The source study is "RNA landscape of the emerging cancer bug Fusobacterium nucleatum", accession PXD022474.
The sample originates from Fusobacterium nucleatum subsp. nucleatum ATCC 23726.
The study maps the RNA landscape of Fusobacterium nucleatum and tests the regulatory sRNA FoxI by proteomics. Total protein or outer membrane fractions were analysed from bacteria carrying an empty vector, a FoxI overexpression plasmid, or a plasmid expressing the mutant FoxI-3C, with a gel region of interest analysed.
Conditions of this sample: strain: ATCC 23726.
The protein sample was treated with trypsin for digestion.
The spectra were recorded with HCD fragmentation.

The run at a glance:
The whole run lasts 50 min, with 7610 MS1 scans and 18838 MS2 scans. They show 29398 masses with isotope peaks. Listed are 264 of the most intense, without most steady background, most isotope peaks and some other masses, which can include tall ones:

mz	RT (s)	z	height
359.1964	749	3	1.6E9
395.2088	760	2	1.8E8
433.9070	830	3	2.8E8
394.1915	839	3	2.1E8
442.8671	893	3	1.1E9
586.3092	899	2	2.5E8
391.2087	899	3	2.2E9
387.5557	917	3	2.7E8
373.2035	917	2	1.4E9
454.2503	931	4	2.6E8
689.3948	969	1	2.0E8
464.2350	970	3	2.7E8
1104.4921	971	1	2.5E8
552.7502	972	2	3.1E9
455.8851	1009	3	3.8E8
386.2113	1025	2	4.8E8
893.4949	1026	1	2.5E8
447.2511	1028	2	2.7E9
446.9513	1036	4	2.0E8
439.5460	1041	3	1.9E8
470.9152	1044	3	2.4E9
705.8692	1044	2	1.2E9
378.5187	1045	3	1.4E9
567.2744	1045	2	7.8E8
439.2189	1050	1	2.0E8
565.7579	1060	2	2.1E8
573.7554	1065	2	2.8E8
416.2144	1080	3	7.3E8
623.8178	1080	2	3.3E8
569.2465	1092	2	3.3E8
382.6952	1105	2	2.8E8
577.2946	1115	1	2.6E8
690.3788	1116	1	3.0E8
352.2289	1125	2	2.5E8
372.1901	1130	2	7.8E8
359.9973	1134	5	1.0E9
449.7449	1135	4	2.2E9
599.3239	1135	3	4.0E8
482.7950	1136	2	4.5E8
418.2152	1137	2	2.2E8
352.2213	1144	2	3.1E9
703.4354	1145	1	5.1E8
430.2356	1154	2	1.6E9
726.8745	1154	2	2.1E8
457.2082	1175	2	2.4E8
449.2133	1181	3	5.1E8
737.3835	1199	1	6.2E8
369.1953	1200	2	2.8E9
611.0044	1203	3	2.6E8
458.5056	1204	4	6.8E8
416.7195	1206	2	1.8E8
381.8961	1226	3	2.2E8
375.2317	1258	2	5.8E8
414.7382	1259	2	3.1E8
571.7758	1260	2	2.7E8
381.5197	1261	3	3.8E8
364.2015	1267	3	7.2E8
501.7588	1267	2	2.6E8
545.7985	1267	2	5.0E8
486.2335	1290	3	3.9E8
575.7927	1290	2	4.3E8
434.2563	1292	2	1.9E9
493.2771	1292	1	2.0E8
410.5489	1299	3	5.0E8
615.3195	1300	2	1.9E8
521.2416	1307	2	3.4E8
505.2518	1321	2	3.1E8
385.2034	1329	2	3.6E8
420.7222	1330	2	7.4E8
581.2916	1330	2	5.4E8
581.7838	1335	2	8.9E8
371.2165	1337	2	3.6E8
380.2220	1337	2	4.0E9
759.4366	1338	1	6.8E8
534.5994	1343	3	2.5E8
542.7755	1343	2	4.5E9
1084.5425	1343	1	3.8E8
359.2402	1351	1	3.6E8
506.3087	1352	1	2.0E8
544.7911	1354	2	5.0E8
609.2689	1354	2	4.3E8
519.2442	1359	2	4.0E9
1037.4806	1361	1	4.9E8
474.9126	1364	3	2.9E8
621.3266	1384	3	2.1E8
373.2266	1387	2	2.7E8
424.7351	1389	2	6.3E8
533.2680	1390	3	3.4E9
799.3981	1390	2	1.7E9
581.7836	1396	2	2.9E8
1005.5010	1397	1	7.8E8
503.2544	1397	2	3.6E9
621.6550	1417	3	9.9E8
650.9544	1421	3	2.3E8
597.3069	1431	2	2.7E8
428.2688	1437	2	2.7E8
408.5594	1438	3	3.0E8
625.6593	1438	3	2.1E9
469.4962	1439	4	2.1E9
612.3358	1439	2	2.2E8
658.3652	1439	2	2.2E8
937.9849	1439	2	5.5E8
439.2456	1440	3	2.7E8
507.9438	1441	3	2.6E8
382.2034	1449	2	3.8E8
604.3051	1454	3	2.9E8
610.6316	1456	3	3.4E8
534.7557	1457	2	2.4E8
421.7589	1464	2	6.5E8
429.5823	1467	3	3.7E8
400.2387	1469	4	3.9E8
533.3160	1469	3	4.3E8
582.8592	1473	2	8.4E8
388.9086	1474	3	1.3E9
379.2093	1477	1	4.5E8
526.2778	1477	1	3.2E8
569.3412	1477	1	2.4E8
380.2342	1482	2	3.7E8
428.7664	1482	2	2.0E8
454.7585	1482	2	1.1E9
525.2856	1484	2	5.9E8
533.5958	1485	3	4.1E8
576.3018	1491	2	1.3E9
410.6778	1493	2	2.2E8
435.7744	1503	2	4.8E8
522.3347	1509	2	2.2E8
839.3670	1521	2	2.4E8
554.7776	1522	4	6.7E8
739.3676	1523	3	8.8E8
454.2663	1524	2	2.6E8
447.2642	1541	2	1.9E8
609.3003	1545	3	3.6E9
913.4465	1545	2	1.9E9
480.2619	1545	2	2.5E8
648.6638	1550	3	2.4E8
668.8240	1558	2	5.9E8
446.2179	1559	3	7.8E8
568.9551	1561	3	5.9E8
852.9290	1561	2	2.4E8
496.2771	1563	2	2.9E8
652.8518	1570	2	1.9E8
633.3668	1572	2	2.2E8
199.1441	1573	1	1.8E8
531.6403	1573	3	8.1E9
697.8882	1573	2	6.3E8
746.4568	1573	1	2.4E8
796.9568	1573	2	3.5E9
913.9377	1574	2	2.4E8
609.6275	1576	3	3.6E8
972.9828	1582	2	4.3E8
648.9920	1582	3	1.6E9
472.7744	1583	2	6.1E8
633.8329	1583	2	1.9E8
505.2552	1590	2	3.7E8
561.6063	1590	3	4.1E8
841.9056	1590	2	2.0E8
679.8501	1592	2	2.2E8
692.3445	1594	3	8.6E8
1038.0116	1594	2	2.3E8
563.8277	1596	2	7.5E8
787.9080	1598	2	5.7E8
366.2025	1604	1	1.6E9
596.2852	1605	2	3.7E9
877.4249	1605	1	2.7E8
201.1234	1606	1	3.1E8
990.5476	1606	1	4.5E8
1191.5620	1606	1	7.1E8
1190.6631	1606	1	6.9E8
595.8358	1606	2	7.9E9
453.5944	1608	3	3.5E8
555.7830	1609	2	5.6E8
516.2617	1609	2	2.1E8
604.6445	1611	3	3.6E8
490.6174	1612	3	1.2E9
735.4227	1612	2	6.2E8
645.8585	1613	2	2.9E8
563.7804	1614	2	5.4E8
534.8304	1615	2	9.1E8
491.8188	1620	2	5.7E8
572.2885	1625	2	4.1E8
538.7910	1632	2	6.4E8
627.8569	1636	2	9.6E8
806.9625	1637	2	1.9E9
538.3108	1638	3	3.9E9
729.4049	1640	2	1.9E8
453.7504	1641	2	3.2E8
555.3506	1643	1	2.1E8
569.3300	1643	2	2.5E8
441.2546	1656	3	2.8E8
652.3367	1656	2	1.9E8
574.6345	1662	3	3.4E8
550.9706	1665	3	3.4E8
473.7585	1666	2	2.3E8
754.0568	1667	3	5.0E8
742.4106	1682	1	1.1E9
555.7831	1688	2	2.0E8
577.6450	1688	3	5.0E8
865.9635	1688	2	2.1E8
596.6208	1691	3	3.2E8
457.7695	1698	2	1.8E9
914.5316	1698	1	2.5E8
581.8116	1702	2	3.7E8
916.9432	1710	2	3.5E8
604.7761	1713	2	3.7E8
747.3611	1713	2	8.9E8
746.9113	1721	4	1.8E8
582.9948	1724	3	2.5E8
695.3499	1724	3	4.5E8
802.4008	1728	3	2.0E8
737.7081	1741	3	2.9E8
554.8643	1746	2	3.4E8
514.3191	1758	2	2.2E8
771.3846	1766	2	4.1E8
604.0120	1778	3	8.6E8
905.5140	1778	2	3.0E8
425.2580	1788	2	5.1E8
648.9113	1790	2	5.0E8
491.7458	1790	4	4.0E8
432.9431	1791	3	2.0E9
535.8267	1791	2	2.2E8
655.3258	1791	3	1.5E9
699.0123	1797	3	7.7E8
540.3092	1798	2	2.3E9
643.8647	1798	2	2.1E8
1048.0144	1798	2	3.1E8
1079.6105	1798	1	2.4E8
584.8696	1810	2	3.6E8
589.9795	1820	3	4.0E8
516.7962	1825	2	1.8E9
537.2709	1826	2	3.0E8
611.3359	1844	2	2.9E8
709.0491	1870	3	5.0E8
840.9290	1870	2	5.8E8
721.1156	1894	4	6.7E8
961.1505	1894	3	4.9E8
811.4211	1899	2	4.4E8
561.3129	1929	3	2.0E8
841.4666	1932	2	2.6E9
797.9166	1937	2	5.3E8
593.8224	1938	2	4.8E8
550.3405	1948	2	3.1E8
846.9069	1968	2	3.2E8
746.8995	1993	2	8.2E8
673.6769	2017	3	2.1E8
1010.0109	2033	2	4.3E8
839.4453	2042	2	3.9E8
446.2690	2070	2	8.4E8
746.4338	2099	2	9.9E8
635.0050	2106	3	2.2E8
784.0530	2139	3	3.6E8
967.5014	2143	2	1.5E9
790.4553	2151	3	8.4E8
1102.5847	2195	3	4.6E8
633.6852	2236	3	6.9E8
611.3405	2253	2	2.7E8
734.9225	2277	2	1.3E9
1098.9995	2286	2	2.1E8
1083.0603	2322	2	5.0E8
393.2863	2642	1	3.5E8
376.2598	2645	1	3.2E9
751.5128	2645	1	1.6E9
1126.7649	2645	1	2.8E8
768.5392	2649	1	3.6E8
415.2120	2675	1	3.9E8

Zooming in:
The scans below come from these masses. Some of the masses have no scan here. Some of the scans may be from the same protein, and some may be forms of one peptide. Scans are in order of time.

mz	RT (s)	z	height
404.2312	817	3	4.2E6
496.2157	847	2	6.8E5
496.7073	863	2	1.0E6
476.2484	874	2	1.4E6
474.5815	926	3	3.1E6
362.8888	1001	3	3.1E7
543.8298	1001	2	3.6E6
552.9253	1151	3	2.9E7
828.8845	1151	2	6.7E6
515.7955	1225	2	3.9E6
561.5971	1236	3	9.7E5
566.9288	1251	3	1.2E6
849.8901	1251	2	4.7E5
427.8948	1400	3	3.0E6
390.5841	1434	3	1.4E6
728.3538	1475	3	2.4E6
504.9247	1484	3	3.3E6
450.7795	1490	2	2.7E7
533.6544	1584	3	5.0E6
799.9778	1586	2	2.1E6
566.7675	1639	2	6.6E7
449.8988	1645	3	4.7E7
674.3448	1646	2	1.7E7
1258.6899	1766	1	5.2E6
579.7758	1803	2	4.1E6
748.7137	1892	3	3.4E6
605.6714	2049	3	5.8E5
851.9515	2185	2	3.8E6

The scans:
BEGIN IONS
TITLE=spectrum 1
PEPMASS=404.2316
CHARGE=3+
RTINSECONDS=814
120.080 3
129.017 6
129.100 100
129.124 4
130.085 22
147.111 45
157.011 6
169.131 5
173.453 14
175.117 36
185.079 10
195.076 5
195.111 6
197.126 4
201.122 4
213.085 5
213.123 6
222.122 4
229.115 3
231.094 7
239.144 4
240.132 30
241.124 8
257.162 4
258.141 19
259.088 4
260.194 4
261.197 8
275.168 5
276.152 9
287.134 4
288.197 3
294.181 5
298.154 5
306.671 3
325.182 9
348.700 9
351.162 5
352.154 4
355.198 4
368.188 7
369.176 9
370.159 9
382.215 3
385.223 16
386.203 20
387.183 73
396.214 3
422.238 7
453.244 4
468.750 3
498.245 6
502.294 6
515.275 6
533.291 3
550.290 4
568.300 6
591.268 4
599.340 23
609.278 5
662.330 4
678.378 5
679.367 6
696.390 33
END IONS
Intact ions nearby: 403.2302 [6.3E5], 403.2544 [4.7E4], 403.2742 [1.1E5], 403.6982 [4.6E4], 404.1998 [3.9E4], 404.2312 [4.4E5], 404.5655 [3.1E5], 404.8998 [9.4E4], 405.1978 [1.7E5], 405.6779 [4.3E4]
Interpretation: KEEKPPVQQK
How sure: 0.99
Could also be: none in contention
Matched peaks: y1-H2O (129.100); y1-NH3 (130.085); y1 (147.111); internal PV-CO (169.131); internal PP (195.111); internal PV (197.126); internal EE-CO (231.094); b2-H2O (240.132); b2 (258.141); internal EE (259.088); y2 (275.168); b5-NH3²⁺ (298.154); b5²⁺ (306.671); internal PVQ (325.182); y6²⁺ (348.700); b6²⁺ (355.198); b3-H2O (369.176); b3-NH3 (370.159); y3-NH3 (386.203); b3 (387.183); b7-NH3²⁺ (396.214); b8²⁺ (468.750); b4-NH3 (498.245); y4 (502.294); b4 (515.275); internal PPVQQ (550.290); y5 (599.340); y6-NH3 (679.367); y6 (696.390)

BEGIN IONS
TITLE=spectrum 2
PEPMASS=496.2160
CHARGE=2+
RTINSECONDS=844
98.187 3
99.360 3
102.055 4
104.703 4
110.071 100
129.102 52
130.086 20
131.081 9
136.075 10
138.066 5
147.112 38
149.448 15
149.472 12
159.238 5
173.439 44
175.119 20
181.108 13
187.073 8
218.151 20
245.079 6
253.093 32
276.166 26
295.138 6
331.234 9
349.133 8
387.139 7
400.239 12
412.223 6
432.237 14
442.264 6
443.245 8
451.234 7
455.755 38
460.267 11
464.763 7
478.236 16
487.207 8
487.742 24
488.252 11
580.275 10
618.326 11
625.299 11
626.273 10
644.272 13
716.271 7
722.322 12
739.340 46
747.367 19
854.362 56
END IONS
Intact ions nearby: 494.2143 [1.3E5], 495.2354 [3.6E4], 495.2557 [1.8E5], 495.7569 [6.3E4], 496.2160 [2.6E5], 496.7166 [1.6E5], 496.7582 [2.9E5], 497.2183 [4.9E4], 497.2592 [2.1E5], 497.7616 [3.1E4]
Interpretation: HDNGYETR
How sure: 0.99
Could also be: none in contention
Matched peaks: imm(E) (102.055); imm(H) (110.071); imm(Y) (136.075); y1 (175.119); b2 (253.093); y2 (276.166); p-H2O²⁺ (487.207); y5 (625.299); y6 (739.340); y7 (854.362)

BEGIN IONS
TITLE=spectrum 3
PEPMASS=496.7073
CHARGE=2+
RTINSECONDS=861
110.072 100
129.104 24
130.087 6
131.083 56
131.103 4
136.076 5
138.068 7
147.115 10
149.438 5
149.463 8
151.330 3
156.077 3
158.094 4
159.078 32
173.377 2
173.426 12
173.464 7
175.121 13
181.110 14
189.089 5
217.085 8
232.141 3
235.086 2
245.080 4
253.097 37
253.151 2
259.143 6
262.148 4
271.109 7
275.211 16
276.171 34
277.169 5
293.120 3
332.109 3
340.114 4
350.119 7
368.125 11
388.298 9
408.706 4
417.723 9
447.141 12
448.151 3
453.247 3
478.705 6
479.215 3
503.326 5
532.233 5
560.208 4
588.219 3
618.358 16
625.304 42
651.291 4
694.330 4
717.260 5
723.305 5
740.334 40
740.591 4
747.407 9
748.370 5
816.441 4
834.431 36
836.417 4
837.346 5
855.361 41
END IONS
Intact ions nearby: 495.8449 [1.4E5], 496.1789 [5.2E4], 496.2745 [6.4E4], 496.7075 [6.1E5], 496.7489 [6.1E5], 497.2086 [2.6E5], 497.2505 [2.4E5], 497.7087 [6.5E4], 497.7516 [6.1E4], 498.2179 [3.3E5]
Compared with scan 2, this peptide measures about 0.98 Da heavier. The peaks in common include scan 2's b2, y1, y2 and y5. Shifted by that mass: that scan's y6 to 740.334, y7 to 855.361.
Interpretation: HDN(deam)GYETR
How sure: 0.99
Could also be: none in contention
Matched peaks: imm(H) (110.072); imm(Y) (136.076); y1-NH3 (158.094); y1 (175.121); b2-H2O (235.086); b2 (253.097); y2-NH3 (259.143); y2 (276.171); internal YE (293.120); b3-H2O (350.119); b3 (368.125); b5 (588.219); y5 (625.304); b6 (717.260); y6-NH3 (723.305); y6 (740.334); y7-H2O (837.346); y7 (855.361)

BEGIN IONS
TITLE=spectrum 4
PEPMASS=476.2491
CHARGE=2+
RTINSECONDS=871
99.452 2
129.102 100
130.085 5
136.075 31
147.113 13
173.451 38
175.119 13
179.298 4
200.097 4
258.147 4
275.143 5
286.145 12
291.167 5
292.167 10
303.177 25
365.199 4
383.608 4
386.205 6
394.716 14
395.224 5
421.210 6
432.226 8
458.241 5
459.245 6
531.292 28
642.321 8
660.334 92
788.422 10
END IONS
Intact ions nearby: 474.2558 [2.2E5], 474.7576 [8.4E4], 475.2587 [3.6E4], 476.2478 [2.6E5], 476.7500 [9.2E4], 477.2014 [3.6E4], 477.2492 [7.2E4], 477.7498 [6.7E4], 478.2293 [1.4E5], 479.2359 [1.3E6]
Interpretation: YKEVEQR
How sure: 0.99
Could also be: none in contention
Matched peaks: imm(Y) (136.075); y1 (175.119); internal KE (258.147); b2-NH3 (275.143); b2 (292.167); y2 (303.177); y6-NH3²⁺ (386.205); y6²⁺ (394.716); b3 (421.210); y3 (432.226); y4 (531.292); y5-H2O (642.321); y5 (660.334); y6 (788.422)

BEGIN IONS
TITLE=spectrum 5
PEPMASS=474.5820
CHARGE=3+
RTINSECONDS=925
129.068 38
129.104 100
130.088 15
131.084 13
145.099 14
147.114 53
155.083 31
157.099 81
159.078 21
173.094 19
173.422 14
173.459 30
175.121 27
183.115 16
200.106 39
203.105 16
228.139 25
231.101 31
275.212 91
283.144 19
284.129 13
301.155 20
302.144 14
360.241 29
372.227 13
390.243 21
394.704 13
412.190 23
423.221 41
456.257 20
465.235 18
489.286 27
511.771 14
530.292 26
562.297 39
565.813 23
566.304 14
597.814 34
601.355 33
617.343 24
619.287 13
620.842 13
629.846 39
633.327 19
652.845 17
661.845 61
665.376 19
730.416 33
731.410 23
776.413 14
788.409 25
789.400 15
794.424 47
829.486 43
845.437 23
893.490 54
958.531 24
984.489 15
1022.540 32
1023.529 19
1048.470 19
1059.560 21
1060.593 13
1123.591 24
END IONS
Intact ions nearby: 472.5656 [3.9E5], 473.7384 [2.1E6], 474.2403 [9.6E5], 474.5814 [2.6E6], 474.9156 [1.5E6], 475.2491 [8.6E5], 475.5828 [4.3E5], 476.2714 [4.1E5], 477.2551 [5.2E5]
Interpretation: VGAATEVEM(ox)KDKK
How sure: 0.99
Could also be: none in contention
Matched peaks: a2 (129.104); y1-NH3 (130.088); y1 (147.114); b2 (157.099); internal GAA (200.106); b3 (228.139); y2 (275.212); internal GAAT (301.155); y3-H2O (372.227); y3 (390.243); y8²⁺ (511.771); y9²⁺ (562.297); y10-CH4SO²⁺ (565.813); y10²⁺ (597.814); y12-CH4SO²⁺ (629.846); y12-H2O²⁺ (652.845); y12²⁺ (661.845); y5 (665.376); y6-CH4SO (730.416); y6-H2O (776.413); y6 (794.424); y7-CH4SO (829.486); y7 (893.490); y8-CH4SO (958.531); y8 (1022.540); y9 (1123.591)

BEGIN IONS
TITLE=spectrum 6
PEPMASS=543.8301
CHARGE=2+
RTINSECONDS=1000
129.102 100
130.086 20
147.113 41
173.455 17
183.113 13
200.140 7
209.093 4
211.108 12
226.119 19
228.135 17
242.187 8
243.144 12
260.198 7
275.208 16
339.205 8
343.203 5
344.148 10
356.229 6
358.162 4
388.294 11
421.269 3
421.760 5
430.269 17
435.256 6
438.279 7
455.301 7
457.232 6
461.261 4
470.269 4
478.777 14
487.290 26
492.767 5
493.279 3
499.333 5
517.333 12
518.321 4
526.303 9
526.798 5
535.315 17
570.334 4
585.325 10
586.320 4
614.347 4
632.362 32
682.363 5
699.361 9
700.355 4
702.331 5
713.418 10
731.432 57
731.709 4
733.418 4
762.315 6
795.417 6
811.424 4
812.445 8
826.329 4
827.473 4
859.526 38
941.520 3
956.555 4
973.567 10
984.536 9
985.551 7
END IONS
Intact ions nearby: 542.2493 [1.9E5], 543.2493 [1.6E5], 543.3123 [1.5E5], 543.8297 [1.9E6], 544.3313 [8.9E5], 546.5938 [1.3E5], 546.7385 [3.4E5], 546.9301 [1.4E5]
Interpretation: LNKVDELKK
How sure: 0.99
Could also be: none in contention
Matched peaks: y1-H2O (129.102); y1-NH3 (130.086); y1 (147.113); a2 (200.140); b2-NH3 (211.108); b2 (228.135); internal LK (242.187); internal NK (243.144); y2 (275.208); b3-NH3 (339.205); internal VDE (344.148); b3 (356.229); internal DEL (358.162); y3 (388.294); y7-H2O²⁺ (421.269); y7-NH3²⁺ (421.760); y7²⁺ (430.269); b4-NH3 (438.279); b4 (455.301); internal VDEL (457.232); y8-NH3²⁺ (478.777); y8²⁺ (487.290); y4-H2O (499.333); y4 (517.333); p-NH3²⁺ (535.315); b5 (570.334); y5-H2O (614.347); y5 (632.362); b6 (699.361); y6-H2O (713.418); y6 (731.432); b7-NH3 (795.417); b7 (812.445); y7 (859.526); y8-NH3 (956.555); y8 (973.567)

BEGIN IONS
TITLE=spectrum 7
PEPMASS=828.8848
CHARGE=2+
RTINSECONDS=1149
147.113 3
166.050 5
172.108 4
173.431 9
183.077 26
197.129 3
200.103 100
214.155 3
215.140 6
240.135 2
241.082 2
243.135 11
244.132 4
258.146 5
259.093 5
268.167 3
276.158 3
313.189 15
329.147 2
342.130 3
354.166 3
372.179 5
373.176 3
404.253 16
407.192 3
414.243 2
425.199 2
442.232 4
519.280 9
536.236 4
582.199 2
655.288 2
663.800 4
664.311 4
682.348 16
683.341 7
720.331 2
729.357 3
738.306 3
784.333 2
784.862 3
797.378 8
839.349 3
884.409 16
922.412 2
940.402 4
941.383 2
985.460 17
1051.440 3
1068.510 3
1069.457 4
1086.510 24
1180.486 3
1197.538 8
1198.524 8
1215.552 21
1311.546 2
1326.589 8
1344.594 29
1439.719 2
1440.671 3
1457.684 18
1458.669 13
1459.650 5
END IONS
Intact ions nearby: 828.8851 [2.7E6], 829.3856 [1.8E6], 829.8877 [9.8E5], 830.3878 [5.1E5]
Interpretation: AQIEETTSDYDKEK
How sure: 0.99
Could also be: none in contention
Matched peaks: y1 (147.113); a2 (172.108); b2-NH3 (183.077); b2 (200.103); internal IE-CO (215.140); internal EE-H2O (241.082); internal IE (243.135); internal DK (244.132); y2-H2O (258.146); internal EE (259.093); y2 (276.158); b3 (313.189); internal IEE (372.179); internal DKE (373.176); y3 (404.253); b4-NH3 (425.199); b4 (442.232); y4 (519.280); internal YDKE (536.236); b6-NH3 (655.288); y11-H2O²⁺ (663.800); y5 (682.348); y12-H2O²⁺ (720.331); y12²⁺ (729.357); y13-NH3²⁺ (784.862); y6 (797.378); y7 (884.409); y8 (985.460); y9-H2O (1068.510); y9-NH3 (1069.457); y9 (1086.510); y10-H2O (1197.538); y10-NH3 (1198.524); y10 (1215.552); y11-H2O (1326.589); y11 (1344.594); y12-NH3 (1440.671); y12 (1457.684)

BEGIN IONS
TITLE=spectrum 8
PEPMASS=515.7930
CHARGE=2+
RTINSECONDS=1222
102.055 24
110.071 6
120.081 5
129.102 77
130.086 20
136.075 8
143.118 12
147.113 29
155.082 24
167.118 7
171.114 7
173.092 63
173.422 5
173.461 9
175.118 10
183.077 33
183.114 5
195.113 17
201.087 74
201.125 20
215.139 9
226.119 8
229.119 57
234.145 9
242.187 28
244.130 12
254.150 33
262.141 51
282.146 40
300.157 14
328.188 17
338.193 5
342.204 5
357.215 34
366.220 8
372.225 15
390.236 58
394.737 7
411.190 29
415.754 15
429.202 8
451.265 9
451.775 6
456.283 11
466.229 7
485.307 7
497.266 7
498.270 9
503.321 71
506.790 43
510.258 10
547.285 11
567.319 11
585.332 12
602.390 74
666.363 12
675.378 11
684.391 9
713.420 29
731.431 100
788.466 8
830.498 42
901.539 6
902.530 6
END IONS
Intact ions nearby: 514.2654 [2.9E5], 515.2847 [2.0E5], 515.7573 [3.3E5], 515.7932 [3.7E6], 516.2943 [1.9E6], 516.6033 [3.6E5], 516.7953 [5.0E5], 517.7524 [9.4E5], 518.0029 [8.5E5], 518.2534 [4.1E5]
Interpretation: EAVEVLKDK
How sure: 0.99
Could also be: none in contention
Matched peaks: a1 (102.055); y1-H2O (129.102); y1-NH3 (130.086); internal AV-CO (143.118); y1 (147.113); internal AV (171.114); a2 (173.092); b2-H2O (183.077); b2 (201.087); internal VE-CO (201.125); internal VE (229.119); internal LK (242.187); y2-H2O (244.130); y2 (262.141); b3-H2O (282.146); b3 (300.157); internal VEV (328.188); internal EVL (342.204); y6-H2O²⁺ (357.215); y6²⁺ (366.220); y3-H2O (372.225); y3 (390.236); b4-H2O (411.190); y7²⁺ (415.754); b4 (429.202); internal VLKD (456.283); y4-H2O (485.307); y4 (503.321); p-H2O²⁺ (506.790); b5-H2O (510.258); y5 (602.390); y6-H2O (713.420); y6 (731.431); y7 (830.498); y8 (901.539)

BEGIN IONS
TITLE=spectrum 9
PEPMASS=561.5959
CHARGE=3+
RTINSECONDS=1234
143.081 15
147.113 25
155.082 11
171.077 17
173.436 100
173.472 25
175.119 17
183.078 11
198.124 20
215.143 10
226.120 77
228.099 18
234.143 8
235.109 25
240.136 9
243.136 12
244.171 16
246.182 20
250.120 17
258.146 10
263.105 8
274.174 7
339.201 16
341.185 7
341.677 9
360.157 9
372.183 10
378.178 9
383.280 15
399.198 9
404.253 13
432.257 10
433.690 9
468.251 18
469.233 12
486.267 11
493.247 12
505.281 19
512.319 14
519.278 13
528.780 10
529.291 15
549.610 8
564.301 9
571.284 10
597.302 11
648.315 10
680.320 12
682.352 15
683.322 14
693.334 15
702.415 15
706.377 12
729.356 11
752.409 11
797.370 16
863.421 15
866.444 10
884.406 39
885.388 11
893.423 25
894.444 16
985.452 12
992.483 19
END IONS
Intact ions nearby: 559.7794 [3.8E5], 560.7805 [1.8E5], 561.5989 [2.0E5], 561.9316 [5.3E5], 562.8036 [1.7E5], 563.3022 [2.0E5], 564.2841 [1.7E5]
Relative to scan 7, this peptide measures about 26.01 Da heavier. Recurring here: that scan's y1, y3, y4, y5, y6, y7 and y8. Shifted by that mass: scan 7's b2 to 226.120, b3 to 339.201, b4 to 468.251.
Interpretation: (+26)-AQIEETTSDYDKEK
How sure: 0.90
Could also be: none in contention
Matched peaks: y1 (147.113); a2 (198.124); b2 (226.120); y2-H2O (258.146); b3 (339.201); y5²⁺ (341.677); y3 (404.253); y7-H2O²⁺ (433.690); b4 (468.251); y4 (519.278); b6-H2O (680.320); y5 (682.352); y6 (797.370); y7 (884.406); y8 (985.452)

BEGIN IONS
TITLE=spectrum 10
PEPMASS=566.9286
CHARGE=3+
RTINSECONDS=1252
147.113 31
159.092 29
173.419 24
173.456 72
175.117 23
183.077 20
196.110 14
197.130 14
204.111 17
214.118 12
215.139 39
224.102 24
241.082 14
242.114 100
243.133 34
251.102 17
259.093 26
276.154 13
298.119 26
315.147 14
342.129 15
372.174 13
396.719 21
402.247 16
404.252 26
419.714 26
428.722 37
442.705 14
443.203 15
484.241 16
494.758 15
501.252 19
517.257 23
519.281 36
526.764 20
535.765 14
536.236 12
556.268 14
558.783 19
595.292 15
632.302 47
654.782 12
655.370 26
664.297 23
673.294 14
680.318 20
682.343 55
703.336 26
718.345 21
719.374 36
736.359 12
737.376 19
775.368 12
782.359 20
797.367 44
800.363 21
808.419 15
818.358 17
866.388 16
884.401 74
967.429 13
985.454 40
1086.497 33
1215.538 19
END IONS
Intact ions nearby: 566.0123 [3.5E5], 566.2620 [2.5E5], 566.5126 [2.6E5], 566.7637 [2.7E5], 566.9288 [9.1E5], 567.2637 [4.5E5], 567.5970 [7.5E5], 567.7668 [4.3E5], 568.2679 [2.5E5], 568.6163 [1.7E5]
Relative to scan 7, the neutral mass is about 42.01 Da heavier. The peaks in common include scan 7's y3, y4, y5, y6, y7, y8, y9 and y10. Shifted by that mass: scan 7's b2 to 242.114, b4 to 484.241.
Interpretation: (ac)-AQIEETTSDYDKEK
How sure: 0.90
Could also be: none in contention
Matched peaks: y1 (147.113); a2 (214.118); b2-H2O (224.102); b2 (242.114); y2 (276.154); y3 (404.252); y7²⁺ (442.705); y7²⁺ M+1 (443.203); b4 (484.241); y4 (519.281); internal YDKE (536.236); y5 (682.343); y6 (797.367); y7-H2O (866.388); y7 (884.401); y8-H2O (967.429); y8 (985.454); y9 (1086.497); y10 (1215.538)

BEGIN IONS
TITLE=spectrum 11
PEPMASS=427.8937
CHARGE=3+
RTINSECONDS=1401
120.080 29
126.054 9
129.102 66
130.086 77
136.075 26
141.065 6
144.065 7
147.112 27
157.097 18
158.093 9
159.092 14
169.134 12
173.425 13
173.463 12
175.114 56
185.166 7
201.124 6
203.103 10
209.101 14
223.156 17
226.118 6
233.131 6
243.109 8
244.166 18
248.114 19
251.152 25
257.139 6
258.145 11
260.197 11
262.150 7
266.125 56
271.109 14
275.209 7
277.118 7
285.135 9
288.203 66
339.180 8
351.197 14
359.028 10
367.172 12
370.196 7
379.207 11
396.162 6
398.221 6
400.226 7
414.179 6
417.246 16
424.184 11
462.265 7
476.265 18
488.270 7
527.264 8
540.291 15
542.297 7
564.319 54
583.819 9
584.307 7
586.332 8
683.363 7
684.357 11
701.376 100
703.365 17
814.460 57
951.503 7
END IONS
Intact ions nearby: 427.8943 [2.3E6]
Interpretation: TTGAHLHFEIR
How sure: 0.99
Could also be: none in contention
Matched peaks: imm(F) (120.080); y1-NH3 (158.093); b2 (203.103); internal GAH (266.125); y2 (288.203); y5²⁺ (351.197); internal TGAH (367.172); internal GAHL (379.207); internal LHF (398.221); y3-NH3 (400.226); internal HFE (414.179); y3 (417.246); y7²⁺ (476.265); internal LHFE (527.264); y9²⁺ (540.291); y4 (564.319); y5-H2O (683.363); y5-NH3 (684.357); y5 (701.376); y6 (814.460); y7 (951.503)

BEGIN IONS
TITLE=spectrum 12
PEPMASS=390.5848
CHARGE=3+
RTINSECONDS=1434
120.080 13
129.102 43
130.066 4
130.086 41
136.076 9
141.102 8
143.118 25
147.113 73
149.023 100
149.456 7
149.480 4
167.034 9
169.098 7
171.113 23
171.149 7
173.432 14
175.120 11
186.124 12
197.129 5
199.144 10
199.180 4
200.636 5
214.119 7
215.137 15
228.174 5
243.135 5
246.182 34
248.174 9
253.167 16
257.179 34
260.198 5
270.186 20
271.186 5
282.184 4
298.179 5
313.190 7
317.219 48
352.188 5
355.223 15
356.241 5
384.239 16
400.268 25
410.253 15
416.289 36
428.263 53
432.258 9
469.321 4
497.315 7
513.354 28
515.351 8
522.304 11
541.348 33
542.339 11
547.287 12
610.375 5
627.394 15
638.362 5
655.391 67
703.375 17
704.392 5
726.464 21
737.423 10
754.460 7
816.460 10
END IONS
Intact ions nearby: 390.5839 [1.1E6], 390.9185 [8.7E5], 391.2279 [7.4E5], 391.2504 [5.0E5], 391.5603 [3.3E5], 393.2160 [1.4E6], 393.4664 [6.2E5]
Interpretation: LRGTLNVVAVK
How sure: 0.99
Could also be: none in contention
Matched peaks: y1-H2O (129.102); y1-NH3 (130.086); internal VA-CO (143.118); y1 (147.113); internal VA (171.113); internal VV-CO (171.149); internal NV-CO (186.124); internal VV (199.144); internal NV (214.119); y2-H2O (228.174); y2 (246.182); b2-NH3 (253.167); internal NVV (313.190); y3 (317.219); a4 (400.268); b4-H2O (410.253); y4 (416.289); b4 (428.263); a5 (513.354); b5 (541.348); a6 (627.394); b6-NH3 (638.362); b6 (655.391); a7 (726.464); b7 (754.460)

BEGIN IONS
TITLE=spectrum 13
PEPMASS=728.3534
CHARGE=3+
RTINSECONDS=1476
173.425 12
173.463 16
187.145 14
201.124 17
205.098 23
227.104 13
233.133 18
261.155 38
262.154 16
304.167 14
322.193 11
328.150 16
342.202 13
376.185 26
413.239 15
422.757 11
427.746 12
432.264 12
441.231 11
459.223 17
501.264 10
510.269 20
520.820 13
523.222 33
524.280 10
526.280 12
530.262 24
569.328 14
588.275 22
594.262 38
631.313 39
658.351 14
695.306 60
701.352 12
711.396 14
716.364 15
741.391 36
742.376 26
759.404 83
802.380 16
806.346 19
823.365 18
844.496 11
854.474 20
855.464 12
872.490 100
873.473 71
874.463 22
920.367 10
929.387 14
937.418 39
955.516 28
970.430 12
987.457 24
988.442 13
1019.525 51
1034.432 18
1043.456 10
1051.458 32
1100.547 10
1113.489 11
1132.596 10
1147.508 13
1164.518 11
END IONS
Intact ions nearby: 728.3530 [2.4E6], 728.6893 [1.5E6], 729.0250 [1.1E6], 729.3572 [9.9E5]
Interpretation: FGVKPETIM(ox)INNQTAM(ox)DNK
How sure: 0.99
Could also be: none in contention
Matched peaks: b2 (205.098); internal PE (227.104); y2 (261.155); b3 (304.167); internal PET (328.150); y3 (376.185); b8-H2O²⁺ (427.746); b4 (432.264); y4-CH4SO (459.223); b9-H2O²⁺ (501.264); b9²⁺ (510.269); y4 (523.222); y5-CH4SO (530.262); internal PETIM(ox) (588.275); y5 (594.262); b6 (658.351); y6 (695.306); internal PETIM(ox)I (701.352); b7-H2O (741.391); b7-NH3 (742.376); b7 (759.404); y7-NH3 (806.346); y7 (823.365); a8 (844.496); b8-H2O (854.474); b8-NH3 (855.464); b8 (872.490); y8-NH3 (920.367); y8 (937.418); y9-CH4SO (987.457); b9 (1019.525); y9-NH3 (1034.432); y9 (1051.458); b10 (1132.596); y10-NH3 (1147.508); y10 (1164.518)

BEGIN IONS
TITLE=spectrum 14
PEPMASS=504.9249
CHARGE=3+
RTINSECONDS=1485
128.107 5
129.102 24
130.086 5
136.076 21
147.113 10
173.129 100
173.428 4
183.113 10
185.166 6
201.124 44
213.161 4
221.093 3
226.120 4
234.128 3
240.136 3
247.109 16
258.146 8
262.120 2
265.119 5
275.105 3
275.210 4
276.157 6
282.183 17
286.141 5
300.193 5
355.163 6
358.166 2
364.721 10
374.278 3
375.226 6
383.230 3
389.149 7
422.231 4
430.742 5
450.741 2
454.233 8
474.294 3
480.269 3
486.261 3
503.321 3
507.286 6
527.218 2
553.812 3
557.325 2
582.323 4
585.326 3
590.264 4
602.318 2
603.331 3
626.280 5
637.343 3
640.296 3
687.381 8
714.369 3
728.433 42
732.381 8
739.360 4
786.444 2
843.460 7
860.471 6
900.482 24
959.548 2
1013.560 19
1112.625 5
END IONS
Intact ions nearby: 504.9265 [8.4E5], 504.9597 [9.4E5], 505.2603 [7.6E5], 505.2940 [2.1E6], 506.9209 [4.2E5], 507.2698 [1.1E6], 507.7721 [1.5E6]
Interpretation: EYNFVKEEVVEK
How sure: 0.99
Could also be: none in contention
Matched peaks: y1-H2O (129.102); y1-NH3 (130.086); imm(Y) (136.076); y1 (147.113); y2-H2O (258.146); a2 (265.119); b2-H2O (275.105); y2 (276.157); y3 (375.226); b3-H2O (389.149); y7-NH3²⁺ (422.231); y7²⁺ (430.742); y4 (474.294); y8²⁺ (480.269); internal VKEE (486.261); y9²⁺ (553.812); y5-H2O (585.326); y10-NH3²⁺ (602.318); y5 (603.331); y6-H2O (714.369); y6 (732.381); y7-NH3 (843.460); y7 (860.471); y8 (959.548)
Apparently also in the isolation window: TVVTVLGDPQEVKK/3 at m/z 504.96, with b2 (201.124); y2 (275.210); b3 (300.193); y3 (374.278); y4 (503.321); y6 (728.433); y8 (900.482)

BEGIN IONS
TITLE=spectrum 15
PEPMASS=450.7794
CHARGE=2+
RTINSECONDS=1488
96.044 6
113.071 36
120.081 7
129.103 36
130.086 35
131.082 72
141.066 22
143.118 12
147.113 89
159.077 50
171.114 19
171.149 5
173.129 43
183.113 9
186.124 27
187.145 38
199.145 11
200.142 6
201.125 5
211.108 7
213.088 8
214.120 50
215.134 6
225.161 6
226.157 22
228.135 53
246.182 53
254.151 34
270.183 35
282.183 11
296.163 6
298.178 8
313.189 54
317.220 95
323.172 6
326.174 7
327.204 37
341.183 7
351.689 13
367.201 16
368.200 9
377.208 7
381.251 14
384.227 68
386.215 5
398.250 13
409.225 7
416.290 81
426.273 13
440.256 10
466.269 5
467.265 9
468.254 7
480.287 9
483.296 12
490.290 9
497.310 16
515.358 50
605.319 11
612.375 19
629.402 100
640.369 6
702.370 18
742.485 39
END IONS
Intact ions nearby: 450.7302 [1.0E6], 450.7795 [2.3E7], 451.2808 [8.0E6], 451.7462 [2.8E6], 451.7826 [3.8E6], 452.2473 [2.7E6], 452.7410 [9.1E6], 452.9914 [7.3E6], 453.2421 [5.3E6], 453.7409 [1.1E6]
Compared with scan 12, this peptide measures about 269.19 Da lighter. The peaks in common include scan 12's y1, y2, y3 and y4. Shifted by that mass: scan 12's b4 to 159.077 (b2 here).
Interpretation: GTLNVVAVK
How sure: 0.99
Could also be: none in contention
Matched peaks: y1-H2O (129.103); y1-NH3 (130.086); a2 (131.082); b2-H2O (141.066); internal VA-CO (143.118); y1 (147.113); b2 (159.077); internal VA (171.114); internal VV-CO (171.149); internal NV-CO (186.124); internal VV (199.145); internal LN-CO (200.142); internal NV (214.120); internal LN (228.135); y2 (246.182); b3-H2O (254.151); internal VVA (270.183); internal NVV (313.189); y3 (317.220); internal LNV (327.204); internal NVVA (384.227); y4 (416.290); internal LNVV (426.273); b5-H2O (467.265); y5 (515.358); y6-NH3 (612.375); y6 (629.402); y7 (742.485)

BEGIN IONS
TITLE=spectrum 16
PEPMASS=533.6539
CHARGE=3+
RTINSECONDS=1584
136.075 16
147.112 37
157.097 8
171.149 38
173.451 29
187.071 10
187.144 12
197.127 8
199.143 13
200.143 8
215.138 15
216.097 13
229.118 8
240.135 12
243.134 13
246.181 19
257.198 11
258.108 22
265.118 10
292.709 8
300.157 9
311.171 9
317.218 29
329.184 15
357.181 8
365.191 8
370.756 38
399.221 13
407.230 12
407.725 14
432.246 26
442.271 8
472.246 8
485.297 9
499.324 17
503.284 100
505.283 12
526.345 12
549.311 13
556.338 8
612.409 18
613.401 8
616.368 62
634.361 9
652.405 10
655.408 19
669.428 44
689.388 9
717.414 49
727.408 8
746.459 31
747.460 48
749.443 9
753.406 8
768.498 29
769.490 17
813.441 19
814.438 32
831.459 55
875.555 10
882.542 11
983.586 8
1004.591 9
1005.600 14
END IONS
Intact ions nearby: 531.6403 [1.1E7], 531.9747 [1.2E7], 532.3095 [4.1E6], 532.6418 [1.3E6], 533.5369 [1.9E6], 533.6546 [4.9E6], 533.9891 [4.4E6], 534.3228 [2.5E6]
Interpretation: KKLEIGVNTLADAVK
How sure: 0.99
Could also be: none in contention
Matched peaks: y1 (147.112); internal GV (157.097); internal AD (187.071); internal TL-CO (187.144); internal TL-H2O (197.127); internal TL (215.138); internal NT (216.097); internal LE (243.134); y2 (246.181); b2 (257.198); internal ADA (258.108); internal EIG (300.157); internal NTL-H2O (311.171); y3 (317.218); internal NTL (329.184); internal EIGV (399.221); y8-H2O²⁺ (407.230); y4 (432.246); b4 (499.324); y5 (503.284); b5 (612.409); y6 (616.368); b6-NH3 (652.405); b6 (669.428); y7 (717.414); b7 (768.498); y8-H2O (813.441); y8-NH3 (814.438); y8 (831.459); b8 (882.542); b9 (983.586)

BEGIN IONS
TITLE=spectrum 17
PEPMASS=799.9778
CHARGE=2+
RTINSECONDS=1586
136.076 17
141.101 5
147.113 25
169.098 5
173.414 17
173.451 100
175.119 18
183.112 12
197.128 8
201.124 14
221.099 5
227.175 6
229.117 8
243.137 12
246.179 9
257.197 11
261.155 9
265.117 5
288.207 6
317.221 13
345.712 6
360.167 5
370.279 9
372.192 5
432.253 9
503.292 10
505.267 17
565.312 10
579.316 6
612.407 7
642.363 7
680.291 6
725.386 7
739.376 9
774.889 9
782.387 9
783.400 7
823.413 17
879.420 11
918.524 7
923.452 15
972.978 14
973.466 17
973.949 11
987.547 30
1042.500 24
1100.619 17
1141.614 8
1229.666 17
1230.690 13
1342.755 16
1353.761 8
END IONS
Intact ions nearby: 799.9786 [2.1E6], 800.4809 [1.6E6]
Same neutral mass as scan 16, at another charge and at about the same time. The peaks in common include scan 16's b2, b5, y1, y2, y3, y4 and y5.
Interpretation: KKLEIGVNTLADAVK
How sure: 0.99
Could also be: none in contention
Matched peaks: y1 (147.113); y2 (246.179); b2 (257.197); y3 (317.221); b3 (370.279); y4 (432.253); y5 (503.292); b5 (612.407); y10 (987.547); y11 (1100.619); y12 (1229.666); y13 (1342.755); b13 (1353.761)

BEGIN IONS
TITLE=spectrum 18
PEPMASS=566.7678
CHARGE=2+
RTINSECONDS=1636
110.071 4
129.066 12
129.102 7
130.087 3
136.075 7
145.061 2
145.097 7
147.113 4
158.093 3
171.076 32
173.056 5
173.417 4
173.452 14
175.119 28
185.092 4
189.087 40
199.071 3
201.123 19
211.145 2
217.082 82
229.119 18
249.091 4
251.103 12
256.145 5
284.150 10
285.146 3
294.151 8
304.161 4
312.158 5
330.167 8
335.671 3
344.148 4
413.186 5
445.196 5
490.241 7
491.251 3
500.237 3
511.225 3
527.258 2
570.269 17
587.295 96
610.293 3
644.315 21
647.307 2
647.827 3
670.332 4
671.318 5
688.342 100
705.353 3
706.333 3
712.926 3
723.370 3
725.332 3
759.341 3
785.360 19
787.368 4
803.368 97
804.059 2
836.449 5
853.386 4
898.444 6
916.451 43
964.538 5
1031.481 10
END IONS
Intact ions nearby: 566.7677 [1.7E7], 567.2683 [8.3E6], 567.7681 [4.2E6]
Interpretation: TDIDTPWER
How sure: 0.99
Could also be: none in contention
Matched peaks: y1-NH3 (158.093); y1 (175.119); a2 (189.087); b2-H2O (199.071); internal DI-CO (201.123); b2 (217.082); internal DI (229.119); y4-H2O²⁺ (285.146); y4²⁺ (294.151); y2 (304.161); b3-H2O (312.158); b3 (330.167); y5-H2O²⁺ (335.671); internal DID (344.148); b4 (445.196); y3 (490.241); y4-NH3 (570.269); y4 (587.295); y5-H2O (670.332); y5-NH3 (671.318); y5 (688.342); y6-H2O (785.360); y6 (803.368); y7-H2O (898.444); y7 (916.451); y8 (1031.481)

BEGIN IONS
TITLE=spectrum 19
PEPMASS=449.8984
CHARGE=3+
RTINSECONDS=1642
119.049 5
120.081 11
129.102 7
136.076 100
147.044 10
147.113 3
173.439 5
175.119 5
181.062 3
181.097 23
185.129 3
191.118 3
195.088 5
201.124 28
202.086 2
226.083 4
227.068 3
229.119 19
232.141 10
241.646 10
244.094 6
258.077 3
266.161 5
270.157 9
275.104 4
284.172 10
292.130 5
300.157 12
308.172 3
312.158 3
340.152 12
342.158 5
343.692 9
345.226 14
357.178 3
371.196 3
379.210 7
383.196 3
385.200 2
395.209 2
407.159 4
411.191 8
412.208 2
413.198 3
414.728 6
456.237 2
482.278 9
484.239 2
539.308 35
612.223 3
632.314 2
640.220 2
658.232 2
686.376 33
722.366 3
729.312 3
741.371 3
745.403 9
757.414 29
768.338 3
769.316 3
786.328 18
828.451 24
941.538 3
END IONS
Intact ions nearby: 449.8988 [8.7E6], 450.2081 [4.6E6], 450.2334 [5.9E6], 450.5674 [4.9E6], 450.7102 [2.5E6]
Interpretation: YQDLAAFGHIGR
How sure: 0.99
Could also be: none in contention
Matched peaks: imm(F) (120.081); imm(Y) (136.076); y1 (175.119); internal LA (185.129); internal GH (195.088); internal DL-CO (201.124); internal DL (229.119); y2 (232.141); y4²⁺ (241.646); internal QD (244.094); y5²⁺ (270.157); b2-NH3 (275.104); b2 (292.130); internal DLA (300.157); internal GHI (308.172); internal FGH (342.158); y6²⁺ (343.692); y3 (345.226); internal QDL (357.178); internal DLAA (371.196); y7²⁺ (379.210); b3 (407.159); internal AFGH (413.198); y8²⁺ (414.728); y5 (539.308); y6 (686.376); y7 (757.414); y8 (828.451); y9 (941.538)

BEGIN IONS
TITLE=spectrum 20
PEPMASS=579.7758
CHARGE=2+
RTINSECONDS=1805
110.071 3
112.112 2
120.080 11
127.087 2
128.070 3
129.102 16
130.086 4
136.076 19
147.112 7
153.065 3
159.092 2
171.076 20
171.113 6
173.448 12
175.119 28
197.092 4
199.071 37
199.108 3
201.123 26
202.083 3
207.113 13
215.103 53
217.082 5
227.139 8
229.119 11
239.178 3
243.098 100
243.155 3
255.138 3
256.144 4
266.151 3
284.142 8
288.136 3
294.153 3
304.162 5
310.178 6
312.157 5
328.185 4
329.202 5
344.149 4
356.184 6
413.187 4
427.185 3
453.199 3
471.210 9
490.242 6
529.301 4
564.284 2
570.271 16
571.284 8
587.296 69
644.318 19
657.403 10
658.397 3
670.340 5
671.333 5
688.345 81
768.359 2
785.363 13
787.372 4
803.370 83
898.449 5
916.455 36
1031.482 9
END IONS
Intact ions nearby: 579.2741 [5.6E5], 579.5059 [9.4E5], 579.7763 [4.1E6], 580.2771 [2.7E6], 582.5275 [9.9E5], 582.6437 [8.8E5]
Relative to scan 18, the neutral mass is about 26.02 Da heavier. The peaks in common include scan 18's y2, y3, y4, y4²⁺, y5, y6, y7 and y8. Shifted by that mass: scan 18's b2 to 243.098, b3 to 356.184, b4 to 471.210.
Interpretation: (+26)-TDIDTPWER
How sure: 0.85
Could also be: none in contention
Matched peaks: b1 (128.070); imm(W) (159.092); internal TP-CO (171.113); y1 (175.119); internal DT-H2O (199.071); internal TP (199.108); internal DI-CO (201.123); a2 (215.103); internal DT (217.082); internal DI (229.119); b2 (243.098); internal PW-CO (256.144); internal PW (284.142); y4²⁺ (294.153); y2 (304.162); a3 (328.185); internal DID (344.149); b3 (356.184); b4-H2O (453.199); b4 (471.210); y3 (490.242); y4-NH3 (570.271); y4 (587.296); y5 (688.345); y6-H2O (785.363); y6 (803.370); y7-H2O (898.449); y7 (916.455); y8 (1031.482)

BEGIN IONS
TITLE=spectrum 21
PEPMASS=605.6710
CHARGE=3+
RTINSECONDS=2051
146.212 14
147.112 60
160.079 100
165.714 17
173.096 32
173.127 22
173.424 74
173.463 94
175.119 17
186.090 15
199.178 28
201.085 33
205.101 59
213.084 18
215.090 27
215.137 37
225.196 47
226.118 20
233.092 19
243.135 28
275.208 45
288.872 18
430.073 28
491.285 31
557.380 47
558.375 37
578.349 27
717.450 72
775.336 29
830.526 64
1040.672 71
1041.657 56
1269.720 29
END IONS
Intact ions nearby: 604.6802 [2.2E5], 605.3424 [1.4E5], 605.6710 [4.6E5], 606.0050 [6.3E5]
Interpretation: MTAELDNPLILLTDKK
How sure: 0.99
Could also be: none in contention
Matched peaks: y1 (147.112); a2 (205.101); b2 (233.092); y2 (275.208); y4 (491.285); y6 (717.450); b7 (775.336); y7 (830.526); y9 (1040.672); y11 (1269.720)

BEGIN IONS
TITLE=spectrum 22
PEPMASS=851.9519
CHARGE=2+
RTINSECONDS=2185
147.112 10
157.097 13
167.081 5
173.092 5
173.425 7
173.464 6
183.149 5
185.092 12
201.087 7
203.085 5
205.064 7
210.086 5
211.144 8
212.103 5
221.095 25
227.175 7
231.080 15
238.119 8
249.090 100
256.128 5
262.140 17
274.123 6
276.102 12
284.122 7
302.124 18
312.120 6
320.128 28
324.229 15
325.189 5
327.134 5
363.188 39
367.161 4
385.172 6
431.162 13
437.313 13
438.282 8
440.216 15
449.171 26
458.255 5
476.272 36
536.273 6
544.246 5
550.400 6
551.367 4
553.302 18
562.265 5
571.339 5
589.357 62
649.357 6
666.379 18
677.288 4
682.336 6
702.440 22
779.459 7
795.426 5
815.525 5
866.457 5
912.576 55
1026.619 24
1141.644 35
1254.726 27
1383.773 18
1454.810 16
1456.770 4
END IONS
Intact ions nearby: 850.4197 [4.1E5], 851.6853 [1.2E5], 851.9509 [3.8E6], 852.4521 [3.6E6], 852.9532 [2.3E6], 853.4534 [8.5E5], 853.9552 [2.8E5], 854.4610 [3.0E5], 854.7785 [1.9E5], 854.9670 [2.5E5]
Interpretation: M(ox)TAELDNPLILLTDK
How sure: 0.99
Could also be: none in contention
Matched peaks: y1 (147.112); internal TA (173.092); internal PL-CO (183.149); b2-CH4SO (185.092); internal AE (201.087); internal PL (211.144); internal NP (212.103); a2 (221.095); internal LI (227.175); b2-H2O (231.080); b2 (249.090); b3-CH4SO (256.128); y2 (262.140); b3 (320.128); internal PLI (324.229); internal NPL (325.189); y3 (363.188); b4-CH4SO (385.172); b4-H2O (431.162); internal PLIL (437.313); internal LDNP (440.216); b4 (449.171); y4 (476.272); b5-H2O (544.246); internal PLILL (550.400); y5 (589.357); b6 (677.288); y6 (702.440); y7 (815.525); y8 (912.576); y9 (1026.619); y10 (1141.644); y11 (1254.726); y12 (1383.773); y13 (1454.810)

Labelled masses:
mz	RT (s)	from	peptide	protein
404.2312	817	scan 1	KEEKPPVQQK	Peptidase, M23 family (D5RBI0)
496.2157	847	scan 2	HDNGYETR	Peptidase, M23 family (D5RBI0)
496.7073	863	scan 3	HDN(deam)GYETR	Peptidase, M23 family (D5RBI0)
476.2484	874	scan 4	YKEVEQR	Peptidase, M23 family (D5RBI0)
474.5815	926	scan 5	VGAATEVEM(ox)KDKK	groEL
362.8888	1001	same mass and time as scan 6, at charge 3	LNKVDELKK	metK
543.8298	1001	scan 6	LNKVDELKK	metK
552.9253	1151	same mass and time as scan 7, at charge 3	AQIEETTSDYDKEK	a variant or close relative of groEL
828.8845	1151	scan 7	AQIEETTSDYDKEK	a variant or close relative of groEL
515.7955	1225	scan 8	EAVEVLKDK	groEL
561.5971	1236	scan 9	(+26)-AQIEETTSDYDKEK	a variant or close relative of groEL
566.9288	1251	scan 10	(ac)-AQIEETTSDYDKEK	a variant or close relative of groEL
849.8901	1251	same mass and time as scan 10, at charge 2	(ac)-AQIEETTSDYDKEK	a variant or close relative of groEL
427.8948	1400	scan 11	TTGAHLHFEIR	Peptidase, M23 family (D5RBI0)
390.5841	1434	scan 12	LRGTLNVVAVK	groEL
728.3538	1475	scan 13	FGVKPETIM(ox)INNQTAM(ox)DNK	Peptidase, M23 family (D5RBI0)
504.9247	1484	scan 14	EYNFVKEEVVEK	Peptidase, M23 family (D5RBI0)
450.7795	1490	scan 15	GTLNVVAVK	groEL
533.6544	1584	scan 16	KKLEIGVNTLADAVK	groEL
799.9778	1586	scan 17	KKLEIGVNTLADAVK	groEL
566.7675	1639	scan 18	TDIDTPWER	metK
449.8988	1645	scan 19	YQDLAAFGHIGR	metK
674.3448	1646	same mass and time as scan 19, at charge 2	YQDLAAFGHIGR	metK
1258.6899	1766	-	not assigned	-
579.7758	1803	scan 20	(+26)-TDIDTPWER	metK
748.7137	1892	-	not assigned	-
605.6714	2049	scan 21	MTAELDNPLILLTDKK	groEL
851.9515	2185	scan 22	M(ox)TAELDNPLILLTDK	groEL

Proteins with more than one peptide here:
- Scans 1, 2, 3, 4, 11, 13 and 14: 6 peptides of Peptidase, M23 family (HMPREF0397_0565, D5RBI0). These scans cover residues 65-86, 108-126, 192-198, 312-319 and 349-359 of its 372 residues.
- Scans 5, 7, 8, 9, 10, 12, 15, 16, 17, 21 and 22: 8 peptides of Chaperonin GroEL (groEL, Q8R5X7) or of its close relatives.
- Scans 6, 18, 19 and 20: 3 peptides of S-adenosylmethionine synthase (metK, Q8RGE5). These scans cover residues 350-379 of its 383 residues.